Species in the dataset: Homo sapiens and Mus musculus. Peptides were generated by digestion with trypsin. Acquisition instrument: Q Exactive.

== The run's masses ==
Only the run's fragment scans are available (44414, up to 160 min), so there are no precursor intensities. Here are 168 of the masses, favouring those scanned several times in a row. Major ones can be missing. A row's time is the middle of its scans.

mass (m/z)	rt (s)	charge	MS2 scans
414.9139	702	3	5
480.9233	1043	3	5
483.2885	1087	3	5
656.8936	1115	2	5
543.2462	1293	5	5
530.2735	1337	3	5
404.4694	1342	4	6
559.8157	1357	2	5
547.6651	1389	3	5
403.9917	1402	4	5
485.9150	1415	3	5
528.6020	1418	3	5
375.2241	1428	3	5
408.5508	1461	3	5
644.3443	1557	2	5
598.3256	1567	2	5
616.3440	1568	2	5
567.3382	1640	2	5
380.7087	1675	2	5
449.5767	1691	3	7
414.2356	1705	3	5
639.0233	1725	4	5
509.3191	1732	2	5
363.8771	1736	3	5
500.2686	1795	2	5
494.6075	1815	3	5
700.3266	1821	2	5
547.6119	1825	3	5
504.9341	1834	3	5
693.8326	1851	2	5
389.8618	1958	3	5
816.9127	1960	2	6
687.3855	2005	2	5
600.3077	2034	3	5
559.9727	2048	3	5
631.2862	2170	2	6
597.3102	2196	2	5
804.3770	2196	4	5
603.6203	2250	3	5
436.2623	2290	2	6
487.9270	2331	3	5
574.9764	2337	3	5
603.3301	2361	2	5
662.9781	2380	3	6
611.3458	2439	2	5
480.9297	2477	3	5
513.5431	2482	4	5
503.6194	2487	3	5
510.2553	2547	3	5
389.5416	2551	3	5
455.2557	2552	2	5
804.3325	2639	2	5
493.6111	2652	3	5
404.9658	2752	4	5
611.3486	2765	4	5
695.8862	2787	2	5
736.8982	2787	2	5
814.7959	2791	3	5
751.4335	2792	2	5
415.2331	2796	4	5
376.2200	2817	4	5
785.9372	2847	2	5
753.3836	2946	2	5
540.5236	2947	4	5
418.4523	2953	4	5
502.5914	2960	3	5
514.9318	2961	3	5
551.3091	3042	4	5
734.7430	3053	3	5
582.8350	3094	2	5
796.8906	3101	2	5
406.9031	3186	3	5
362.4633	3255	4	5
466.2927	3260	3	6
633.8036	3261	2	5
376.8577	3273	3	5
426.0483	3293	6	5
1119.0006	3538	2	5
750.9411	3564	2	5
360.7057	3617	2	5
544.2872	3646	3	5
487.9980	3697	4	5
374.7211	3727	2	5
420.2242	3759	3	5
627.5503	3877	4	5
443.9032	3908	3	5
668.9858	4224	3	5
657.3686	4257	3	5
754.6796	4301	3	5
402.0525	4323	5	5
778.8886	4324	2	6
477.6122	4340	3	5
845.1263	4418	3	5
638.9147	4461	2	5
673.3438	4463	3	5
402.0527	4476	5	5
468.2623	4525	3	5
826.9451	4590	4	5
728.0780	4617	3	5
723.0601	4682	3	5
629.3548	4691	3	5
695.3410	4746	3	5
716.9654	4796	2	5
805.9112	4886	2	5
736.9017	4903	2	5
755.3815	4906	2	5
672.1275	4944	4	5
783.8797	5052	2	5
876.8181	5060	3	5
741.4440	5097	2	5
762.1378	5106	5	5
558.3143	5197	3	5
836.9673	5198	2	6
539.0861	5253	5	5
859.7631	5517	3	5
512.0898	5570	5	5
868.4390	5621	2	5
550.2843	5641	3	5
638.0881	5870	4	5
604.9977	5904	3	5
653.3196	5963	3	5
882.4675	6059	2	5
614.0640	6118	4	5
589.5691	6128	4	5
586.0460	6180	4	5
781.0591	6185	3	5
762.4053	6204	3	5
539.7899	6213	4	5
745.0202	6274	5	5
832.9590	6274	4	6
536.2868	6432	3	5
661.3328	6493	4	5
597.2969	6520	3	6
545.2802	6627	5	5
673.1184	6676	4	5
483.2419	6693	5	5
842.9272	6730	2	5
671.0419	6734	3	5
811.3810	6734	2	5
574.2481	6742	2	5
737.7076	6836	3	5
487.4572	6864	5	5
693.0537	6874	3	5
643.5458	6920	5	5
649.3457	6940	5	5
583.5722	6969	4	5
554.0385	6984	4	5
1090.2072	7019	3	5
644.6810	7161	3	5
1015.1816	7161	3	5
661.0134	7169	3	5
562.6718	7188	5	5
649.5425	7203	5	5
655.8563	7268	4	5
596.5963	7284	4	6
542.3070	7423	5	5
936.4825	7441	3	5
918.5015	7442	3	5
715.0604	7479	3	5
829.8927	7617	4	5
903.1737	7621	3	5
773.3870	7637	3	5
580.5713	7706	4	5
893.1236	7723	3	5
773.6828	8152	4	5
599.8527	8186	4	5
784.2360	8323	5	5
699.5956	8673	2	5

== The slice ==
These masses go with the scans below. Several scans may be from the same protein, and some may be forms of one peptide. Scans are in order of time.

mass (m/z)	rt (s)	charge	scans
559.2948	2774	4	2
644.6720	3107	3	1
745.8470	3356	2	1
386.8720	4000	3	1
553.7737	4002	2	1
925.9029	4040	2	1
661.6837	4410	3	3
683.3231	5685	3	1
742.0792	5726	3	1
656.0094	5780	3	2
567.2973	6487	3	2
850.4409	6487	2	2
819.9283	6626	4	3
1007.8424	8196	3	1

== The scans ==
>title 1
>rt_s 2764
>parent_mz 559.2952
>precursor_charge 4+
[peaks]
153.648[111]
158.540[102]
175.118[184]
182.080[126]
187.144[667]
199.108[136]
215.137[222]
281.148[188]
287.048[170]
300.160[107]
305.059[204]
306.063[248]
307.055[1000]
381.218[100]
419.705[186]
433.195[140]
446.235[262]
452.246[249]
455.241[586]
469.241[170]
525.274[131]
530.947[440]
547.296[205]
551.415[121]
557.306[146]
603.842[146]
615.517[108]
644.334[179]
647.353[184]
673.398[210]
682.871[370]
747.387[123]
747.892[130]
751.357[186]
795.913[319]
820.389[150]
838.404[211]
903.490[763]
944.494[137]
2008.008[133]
Sequence: GKGGVTGSPEASISGSKGDLKSSK 90%
Protein: Neuroblast differentiation-associated protein AHNAK (AHNAK, Q09666)
Peak assignments: b5-H2O 381.218; y16³⁺ 530.947; y11²⁺ 547.296; b7 557.306; y12²⁺ 603.842; b8 644.334; y13²⁺ 647.353; y14²⁺ 682.871; y15²⁺ 747.387; y15²⁺ M+1 747.892; y16²⁺ 795.913

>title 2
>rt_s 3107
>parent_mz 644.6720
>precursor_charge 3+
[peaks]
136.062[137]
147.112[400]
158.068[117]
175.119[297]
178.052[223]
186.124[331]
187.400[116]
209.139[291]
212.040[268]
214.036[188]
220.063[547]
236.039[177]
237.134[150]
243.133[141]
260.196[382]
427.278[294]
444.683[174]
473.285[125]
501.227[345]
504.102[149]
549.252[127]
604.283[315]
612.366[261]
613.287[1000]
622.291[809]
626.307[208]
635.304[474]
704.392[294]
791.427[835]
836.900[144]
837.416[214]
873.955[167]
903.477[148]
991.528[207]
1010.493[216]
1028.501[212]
Sequence: GKGGVTGSPEASISGSKGDLK 90%
Protein: Neuroblast differentiation-associated protein AHNAK (AHNAK, Q09666)
Peak assignments: y1 147.112; b2 186.124; y2 260.196; y7 704.392; y8 791.427; b19²⁺ 836.900; y19²⁺ 873.955; y10 991.528; b12-H2O 1010.493; b12 1028.501

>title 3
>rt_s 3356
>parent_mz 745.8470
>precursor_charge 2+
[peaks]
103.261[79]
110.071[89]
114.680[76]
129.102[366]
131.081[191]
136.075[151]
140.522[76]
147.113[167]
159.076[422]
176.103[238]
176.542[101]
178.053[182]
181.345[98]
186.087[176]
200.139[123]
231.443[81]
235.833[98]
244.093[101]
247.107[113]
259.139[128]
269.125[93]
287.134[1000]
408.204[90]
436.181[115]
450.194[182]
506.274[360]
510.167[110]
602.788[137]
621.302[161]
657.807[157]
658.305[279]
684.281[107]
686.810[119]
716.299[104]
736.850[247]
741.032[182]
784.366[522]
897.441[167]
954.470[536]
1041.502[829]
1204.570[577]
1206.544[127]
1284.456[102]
Sequence: TGQYSGIYDC(cam)AKK 90%
Protein: Mitochondrial adenyl nucleotide antiporter SLC25A24 (SLC25A24, Q6NUK1)
Peak assignments: y1-H2O 129.102; a2 131.081; imm Y 136.075; y1 147.113; b2 159.076; internal-GQ 186.087; internal-AK 200.139; a3 259.139; b3-H2O 269.125; b3 287.134; internal-GQYS 436.181; b4 450.194; y4 506.274; internal-YDC(cam)A 510.167; y10²⁺ 602.788; y5 621.302; y11-H2O²⁺ 657.807; y11-NH3²⁺ 658.305; y12-NH3²⁺ 686.810; parent-H2O²⁺ 736.850; y6 784.366; y7 897.441; y8 954.470; y9 1041.502; y10 1204.570

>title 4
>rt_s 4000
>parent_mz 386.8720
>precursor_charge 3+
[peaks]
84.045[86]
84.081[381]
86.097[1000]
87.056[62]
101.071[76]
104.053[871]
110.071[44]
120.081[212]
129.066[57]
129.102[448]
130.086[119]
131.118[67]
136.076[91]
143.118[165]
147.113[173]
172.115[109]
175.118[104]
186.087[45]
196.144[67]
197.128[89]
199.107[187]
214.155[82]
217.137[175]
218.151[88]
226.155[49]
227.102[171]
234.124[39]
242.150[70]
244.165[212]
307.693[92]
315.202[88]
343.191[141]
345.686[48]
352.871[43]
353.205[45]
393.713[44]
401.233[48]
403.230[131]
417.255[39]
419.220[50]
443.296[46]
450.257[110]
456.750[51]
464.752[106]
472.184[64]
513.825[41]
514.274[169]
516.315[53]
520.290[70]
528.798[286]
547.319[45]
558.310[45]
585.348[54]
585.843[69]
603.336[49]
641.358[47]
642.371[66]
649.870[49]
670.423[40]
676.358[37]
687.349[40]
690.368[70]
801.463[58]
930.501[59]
Sequence: MPEMNIKAPK 99%
Protein: Neuroblast differentiation-associated protein AHNAK (AHNAK, Q09666)
Peak assignments: imm E-H2O 84.045; imm K-NH3 84.081; imm L/I 86.097; imm N 87.056; imm M 104.053; y1-H2O 129.102; y1-NH3 130.086; y1 147.113; y2-H2O 226.155; y2 244.165; y3 315.202; y9³⁺ 343.191; y7²⁺ 401.233; y4 443.296; y8-H2O²⁺ 456.750; internal-PEMN 472.184; y6 670.423; y7 801.463; y8 930.501

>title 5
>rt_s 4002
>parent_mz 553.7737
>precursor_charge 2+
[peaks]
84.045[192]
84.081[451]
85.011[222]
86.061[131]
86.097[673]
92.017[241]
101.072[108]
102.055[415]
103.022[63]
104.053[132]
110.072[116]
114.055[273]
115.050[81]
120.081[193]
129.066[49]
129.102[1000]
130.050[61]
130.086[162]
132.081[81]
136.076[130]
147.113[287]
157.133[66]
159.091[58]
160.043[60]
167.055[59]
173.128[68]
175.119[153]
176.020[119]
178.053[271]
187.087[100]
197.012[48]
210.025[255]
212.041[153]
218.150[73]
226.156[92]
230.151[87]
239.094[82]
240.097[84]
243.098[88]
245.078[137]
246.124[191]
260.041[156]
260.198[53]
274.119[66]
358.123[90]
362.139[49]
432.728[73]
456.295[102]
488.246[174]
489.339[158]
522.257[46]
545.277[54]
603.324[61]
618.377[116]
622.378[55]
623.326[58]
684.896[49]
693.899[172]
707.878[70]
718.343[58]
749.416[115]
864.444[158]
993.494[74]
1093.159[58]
Sequence: (ac)-AEDMETKIK 99%
Protein: Cytochrome c oxidase subunit 6B1 (COX6B1, P14854)
Peak assignments: imm E-H2O 84.045; imm K-NH3 84.081; a1 86.061; imm L/I 86.097; imm E 102.055; imm M 104.053; b1 114.055; y1-H2O 129.102; y1-NH3 130.086; y1 147.113; b2 243.098; y2 260.198; b3 358.123; internal-MET 362.139; y7²⁺ 432.728; y8-H2O²⁺ 488.246; y4 489.339; y5 618.377; y6 749.416; y7 864.444; y8 993.494

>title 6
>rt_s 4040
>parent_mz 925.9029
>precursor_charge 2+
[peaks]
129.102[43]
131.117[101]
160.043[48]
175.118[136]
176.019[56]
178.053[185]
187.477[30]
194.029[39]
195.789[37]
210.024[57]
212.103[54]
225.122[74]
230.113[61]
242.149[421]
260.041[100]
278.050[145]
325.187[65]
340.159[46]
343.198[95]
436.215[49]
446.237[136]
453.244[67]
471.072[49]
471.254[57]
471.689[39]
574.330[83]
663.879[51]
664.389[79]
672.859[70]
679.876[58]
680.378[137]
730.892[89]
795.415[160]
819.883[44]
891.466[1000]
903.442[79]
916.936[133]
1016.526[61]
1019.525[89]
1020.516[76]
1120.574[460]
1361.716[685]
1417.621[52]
Sequence: no peptide assigned

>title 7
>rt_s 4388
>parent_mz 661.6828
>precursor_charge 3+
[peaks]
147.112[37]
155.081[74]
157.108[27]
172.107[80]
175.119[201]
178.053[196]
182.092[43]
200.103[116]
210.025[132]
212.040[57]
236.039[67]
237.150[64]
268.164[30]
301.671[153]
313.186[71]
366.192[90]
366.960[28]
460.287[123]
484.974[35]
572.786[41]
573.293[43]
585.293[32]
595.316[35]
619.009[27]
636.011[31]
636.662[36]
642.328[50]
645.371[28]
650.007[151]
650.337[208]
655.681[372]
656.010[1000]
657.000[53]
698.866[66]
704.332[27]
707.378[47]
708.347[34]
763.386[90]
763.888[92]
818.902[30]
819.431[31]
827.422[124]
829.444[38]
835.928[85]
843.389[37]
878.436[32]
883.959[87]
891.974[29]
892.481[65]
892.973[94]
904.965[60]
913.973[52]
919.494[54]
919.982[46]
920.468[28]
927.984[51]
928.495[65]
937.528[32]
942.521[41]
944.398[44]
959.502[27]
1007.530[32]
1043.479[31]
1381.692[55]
Sequence: QAIQELRANVEEERAAR 99%
Protein: Large ribosomal subunit protein mL38 (MRPL38, Q96DV4)
Peak assignments: y1-H2O 157.108; a2 172.107; y1 175.119; b2-H2O 182.092; b2 200.103; y4²⁺ 237.150; y5²⁺ 301.671; b3 313.186; y6²⁺ 366.192; y10²⁺ 572.786; y10²⁺ M+1 573.293; y15³⁺ 595.316; y11-NH3²⁺ 642.328; parent-H2O³⁺ 655.681; parent-NH3³⁺ 656.010; y12-NH3²⁺ 698.866; y12²⁺ 707.378; y13-NH3²⁺ 763.386; y13-NH3²⁺ M+1 763.888; y14-NH3²⁺ 827.422; y14²⁺ 835.928; y7-NH3 843.389; y15-NH3²⁺ 883.959; y15²⁺ 892.481; b16²⁺ 904.965; y16²⁺ 927.984; b9-NH3 1007.530; b12 1381.692

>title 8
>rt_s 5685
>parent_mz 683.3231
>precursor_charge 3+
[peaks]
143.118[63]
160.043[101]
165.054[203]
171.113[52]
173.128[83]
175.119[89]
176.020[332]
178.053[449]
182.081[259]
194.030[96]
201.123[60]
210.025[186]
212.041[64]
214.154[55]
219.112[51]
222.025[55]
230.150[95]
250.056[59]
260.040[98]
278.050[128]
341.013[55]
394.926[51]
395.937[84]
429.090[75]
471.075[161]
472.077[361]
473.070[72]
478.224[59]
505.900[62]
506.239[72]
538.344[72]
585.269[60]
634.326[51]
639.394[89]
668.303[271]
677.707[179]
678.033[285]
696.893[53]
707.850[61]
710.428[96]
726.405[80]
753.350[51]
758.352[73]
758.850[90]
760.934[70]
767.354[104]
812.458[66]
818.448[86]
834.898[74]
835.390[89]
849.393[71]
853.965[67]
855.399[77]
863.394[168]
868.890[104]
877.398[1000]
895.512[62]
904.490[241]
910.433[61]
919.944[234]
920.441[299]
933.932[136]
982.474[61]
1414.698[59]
Sequence: YLDRYRDSHEPTYGIY 90%
Protein: Large ribosomal subunit protein mL38 (MRPL38, Q96DV4)
Peak assignments: y1 182.081; b10²⁺ 668.303; b12-H2O²⁺ 758.352; b12-NH3²⁺ 758.850; b12²⁺ 767.354; b14-NH3²⁺ 868.890; b14²⁺ 877.398; b15²⁺ 933.932; b7 982.474
Looks chimeric with: TKMSSVFEDQNAATHLIR (3+), giving y1 175.119; b2 230.150; y4 538.344; y5 639.394; y6 710.428; y8 895.512; b8 910.433; y12 1414.698

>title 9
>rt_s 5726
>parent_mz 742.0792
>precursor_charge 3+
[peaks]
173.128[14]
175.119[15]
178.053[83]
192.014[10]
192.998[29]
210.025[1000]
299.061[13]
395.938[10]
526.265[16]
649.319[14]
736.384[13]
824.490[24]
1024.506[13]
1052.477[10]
Sequence: unassigned

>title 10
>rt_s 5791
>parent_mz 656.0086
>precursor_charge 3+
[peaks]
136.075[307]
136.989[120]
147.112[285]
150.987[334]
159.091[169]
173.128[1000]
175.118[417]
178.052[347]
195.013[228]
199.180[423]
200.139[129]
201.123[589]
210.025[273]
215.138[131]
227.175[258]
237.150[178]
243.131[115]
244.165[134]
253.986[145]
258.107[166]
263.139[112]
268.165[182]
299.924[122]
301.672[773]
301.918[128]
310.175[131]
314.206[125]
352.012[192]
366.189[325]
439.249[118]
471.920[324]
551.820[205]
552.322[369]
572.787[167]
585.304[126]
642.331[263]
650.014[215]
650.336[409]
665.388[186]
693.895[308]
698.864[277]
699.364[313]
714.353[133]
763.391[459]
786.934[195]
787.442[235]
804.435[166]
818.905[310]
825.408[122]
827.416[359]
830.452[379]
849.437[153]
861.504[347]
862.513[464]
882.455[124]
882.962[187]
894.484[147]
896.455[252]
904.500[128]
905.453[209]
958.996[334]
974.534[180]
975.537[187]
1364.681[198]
Against scan 7, the neutral mass is about 17.02 Da lighter. Recurring here: that scan's y1, y4²⁺, y5²⁺, y6²⁺ and y10²⁺. Moved by the same mass, divided by the ion's charge: that scan's b12 to 1364.681, b16²⁺ to 896.455.
Sequence: (pyro)-QAIQELRANVEEERAAR 90%
Protein: Large ribosomal subunit protein mL38 (MRPL38, Q96DV4)
Peak assignments: y1 175.118; y4²⁺ 237.150; a3 268.165; y5²⁺ 301.672; y6²⁺ 366.189; y10²⁺ 572.787; y5-NH3 585.304; y11-NH3²⁺ 642.331; parent-H2O³⁺ 650.014; parent-NH3³⁺ 650.336; y12-NH3²⁺ 698.864; y12-NH3²⁺ M+1 699.364; y6-NH3 714.353; y13-NH3²⁺ 763.391; b7-H2O 804.435; b14²⁺ 825.408; y14-NH3²⁺ 827.416; b16²⁺ 896.455; b12 1364.681

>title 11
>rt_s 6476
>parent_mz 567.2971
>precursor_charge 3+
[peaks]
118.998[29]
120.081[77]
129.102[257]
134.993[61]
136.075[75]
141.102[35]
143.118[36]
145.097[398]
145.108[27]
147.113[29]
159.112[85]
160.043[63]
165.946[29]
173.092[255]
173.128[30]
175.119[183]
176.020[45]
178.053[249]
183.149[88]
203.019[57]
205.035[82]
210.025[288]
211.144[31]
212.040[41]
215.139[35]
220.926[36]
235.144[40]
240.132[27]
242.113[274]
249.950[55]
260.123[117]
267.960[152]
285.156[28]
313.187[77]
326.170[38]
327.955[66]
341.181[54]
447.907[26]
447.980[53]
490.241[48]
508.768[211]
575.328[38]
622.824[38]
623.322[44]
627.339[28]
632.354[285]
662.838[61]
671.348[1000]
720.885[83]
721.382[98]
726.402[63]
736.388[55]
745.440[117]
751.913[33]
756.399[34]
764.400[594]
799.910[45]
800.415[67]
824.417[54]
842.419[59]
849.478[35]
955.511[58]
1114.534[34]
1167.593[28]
Sequence: TASVPLDAVRAEWER 99%
Protein: Large ribosomal subunit protein mL38 (MRPL38, Q96DV4)
Peak assignments: a2 145.097; b2 173.092; y1 175.119; internal-PL-CO 183.149; internal-PL 211.144; b3-H2O 242.113; b3 260.123; internal-PLD 326.170; b4-H2O 341.181; y3 490.241; y8²⁺ 508.768; y10²⁺ 622.824; y10²⁺ M+1 623.322; y11-NH3²⁺ 662.838; y11²⁺ 671.348; y12²⁺ 720.885; y12²⁺ M+1 721.382; y13²⁺ 764.400; y14²⁺ 799.910; y14²⁺ M+1 800.415; y9-NH3 1114.534

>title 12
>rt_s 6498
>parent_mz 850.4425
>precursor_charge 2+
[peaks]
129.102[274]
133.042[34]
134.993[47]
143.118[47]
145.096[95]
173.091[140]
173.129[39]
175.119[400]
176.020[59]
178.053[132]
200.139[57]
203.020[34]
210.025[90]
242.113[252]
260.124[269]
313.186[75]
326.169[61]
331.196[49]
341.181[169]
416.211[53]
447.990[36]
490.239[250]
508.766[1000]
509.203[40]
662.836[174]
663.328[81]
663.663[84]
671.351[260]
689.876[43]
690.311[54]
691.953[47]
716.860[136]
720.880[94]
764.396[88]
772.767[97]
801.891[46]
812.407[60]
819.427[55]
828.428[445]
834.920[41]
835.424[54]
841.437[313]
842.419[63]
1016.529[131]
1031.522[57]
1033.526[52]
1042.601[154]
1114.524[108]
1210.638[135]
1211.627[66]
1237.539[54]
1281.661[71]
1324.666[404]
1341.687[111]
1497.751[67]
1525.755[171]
Same neutral mass as scan 11, in a different charge state and at about the same time. Recurring here: that scan's b2, b3, y1, y3, y8²⁺, y11²⁺, y12²⁺ and y13²⁺.
Sequence: TASVPLDAVRAEWER 99%
Protein: Large ribosomal subunit protein mL38 (MRPL38, Q96DV4)
Peak assignments: a2 145.096; b2 173.091; y1 175.119; b3-H2O 242.113; b3 260.124; internal-PLD 326.169; b4-H2O 341.181; y3 490.239; y8²⁺ 508.766; y11-NH3²⁺ 662.836; y11²⁺ 671.351; y5 690.311; y12²⁺ 720.880; y13²⁺ 764.396; parent-H2O²⁺ 841.437; y8 1016.529; y9-NH3 1114.524; b12 1210.638; y11-NH3 1324.666; y11 1341.687; b14 1525.755

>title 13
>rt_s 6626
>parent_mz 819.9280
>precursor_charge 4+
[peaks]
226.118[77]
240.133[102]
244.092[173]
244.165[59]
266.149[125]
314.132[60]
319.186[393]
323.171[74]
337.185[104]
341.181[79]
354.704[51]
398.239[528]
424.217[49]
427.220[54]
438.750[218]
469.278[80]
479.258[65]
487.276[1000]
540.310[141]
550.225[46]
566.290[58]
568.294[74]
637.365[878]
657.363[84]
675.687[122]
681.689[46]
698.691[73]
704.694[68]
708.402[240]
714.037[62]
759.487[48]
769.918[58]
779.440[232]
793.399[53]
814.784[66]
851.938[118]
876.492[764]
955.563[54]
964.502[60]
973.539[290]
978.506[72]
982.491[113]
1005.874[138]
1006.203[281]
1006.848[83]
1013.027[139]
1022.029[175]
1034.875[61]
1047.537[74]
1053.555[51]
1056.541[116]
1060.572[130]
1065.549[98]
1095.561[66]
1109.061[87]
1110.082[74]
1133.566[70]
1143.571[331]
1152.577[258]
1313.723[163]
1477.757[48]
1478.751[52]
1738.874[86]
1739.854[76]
Sequence: SSSPSEILQELGKGSTHPQPGVSPPAAPAAPGPK 90%
Protein: Glutaminase kidney isoform, mitochondrial (GLS, O94925)
Peak assignments: internal-PQ 226.118; internal-PAA 240.133; b3-H2O 244.092; y2 244.165; internal-PPA 266.149; internal-PSE 314.132; y7²⁺ 319.186; internal-PQP 323.171; internal-PPAA 337.185; internal-PGVS 341.181; y8²⁺ 354.704; y4 398.239; internal-PSEI 427.220; y10²⁺ 438.750; y5 469.278; internal-PQPGV 479.258; y11²⁺ 487.276; y6 540.310; internal-PQPGVS 566.290; y7 637.365; y15²⁺ 657.363; y8 708.402; y17²⁺ 769.918; y9 779.440; y10 876.492; y11 973.539; b19²⁺ 982.491; y31³⁺ 1005.874; y31³⁺ M+1 1006.203; y32³⁺ 1034.875; y23²⁺ 1053.555; y12 1060.572; b22²⁺ 1109.061; b23-H2O²⁺ 1143.571; b23²⁺ 1152.577; y15 1313.723

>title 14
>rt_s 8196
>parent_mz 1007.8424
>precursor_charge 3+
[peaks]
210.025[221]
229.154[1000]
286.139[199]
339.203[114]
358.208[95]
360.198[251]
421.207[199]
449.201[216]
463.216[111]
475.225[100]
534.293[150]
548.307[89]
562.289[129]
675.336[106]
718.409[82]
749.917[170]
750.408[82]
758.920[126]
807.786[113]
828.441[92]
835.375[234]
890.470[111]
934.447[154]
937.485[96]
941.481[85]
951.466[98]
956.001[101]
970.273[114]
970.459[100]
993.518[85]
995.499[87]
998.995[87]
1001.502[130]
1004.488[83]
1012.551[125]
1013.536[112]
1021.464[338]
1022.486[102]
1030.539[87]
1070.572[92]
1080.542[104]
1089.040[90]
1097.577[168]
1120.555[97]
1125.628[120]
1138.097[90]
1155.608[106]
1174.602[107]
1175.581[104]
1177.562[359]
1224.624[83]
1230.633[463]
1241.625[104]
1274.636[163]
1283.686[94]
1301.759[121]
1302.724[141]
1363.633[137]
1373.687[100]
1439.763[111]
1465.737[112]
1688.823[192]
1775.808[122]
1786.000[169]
Sequence: VADYIPQLAKFSPDLWGVSVC(cam)TVDGQR 99%
Protein: Glutaminase kidney isoform, mitochondrial (GLS, O94925)
Peak assignments: b3 286.139; internal-IPQ 339.203; y3 360.198; a4 421.207; b4 449.201; internal-ADYI 463.216; y4 475.225; a5 534.293; b5 562.289; y6 675.336; y7 835.375; y8 934.447; y9 1021.464; y10 1120.555; y11 1177.562; b22²⁺ 1224.624; y22²⁺ 1230.633; y12 1363.633; y15 1688.823; y16 1775.808

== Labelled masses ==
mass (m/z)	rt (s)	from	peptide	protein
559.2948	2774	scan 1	GKGGVTGSPEASISGSKGDLKSSK	AHNAK
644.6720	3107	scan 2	GKGGVTGSPEASISGSKGDLK	AHNAK
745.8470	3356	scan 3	TGQYSGIYDC(cam)AKK	SLC25A24
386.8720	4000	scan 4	MPEMNIKAPK	AHNAK
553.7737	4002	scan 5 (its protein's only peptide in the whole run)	(ac)-AEDMETKIK	COX6B1 (rests on one peptide)
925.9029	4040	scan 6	no label	-
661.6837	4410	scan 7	QAIQELRANVEEERAAR	MRPL38
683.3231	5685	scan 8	YLDRYRDSHEPTYGIY	MRPL38
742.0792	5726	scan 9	no label	-
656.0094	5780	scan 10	(pyro)-QAIQELRANVEEERAAR	MRPL38
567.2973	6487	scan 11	TASVPLDAVRAEWER	MRPL38
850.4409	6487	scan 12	TASVPLDAVRAEWER	MRPL38
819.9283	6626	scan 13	SSSPSEILQELGKGSTHPQPGVSPPAAPAAPGPK	GLS
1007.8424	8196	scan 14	VADYIPQLAKFSPDLWGVSVC(cam)TVDGQR	GLS

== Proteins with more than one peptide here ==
- Scans 1, 2 and 4: 3 peptides of Neuroblast differentiation-associated protein AHNAK (AHNAK, Q09666). These scans cover residues 936-945 and 5724-5747 of its 5890 residues.
- Scans 7, 8, 10, 11 and 12: 3 peptides of Large ribosomal subunit protein mL38 (MRPL38, Q96DV4). These scans cover residues 108-124, 127-141 and 365-380 of its 380 residues.
- Scans 13 and 14: 2 peptides of Glutaminase kidney isoform, mitochondrial (GLS, O94925). These scans cover residues 73-106 and 246-272 of its 669 residues.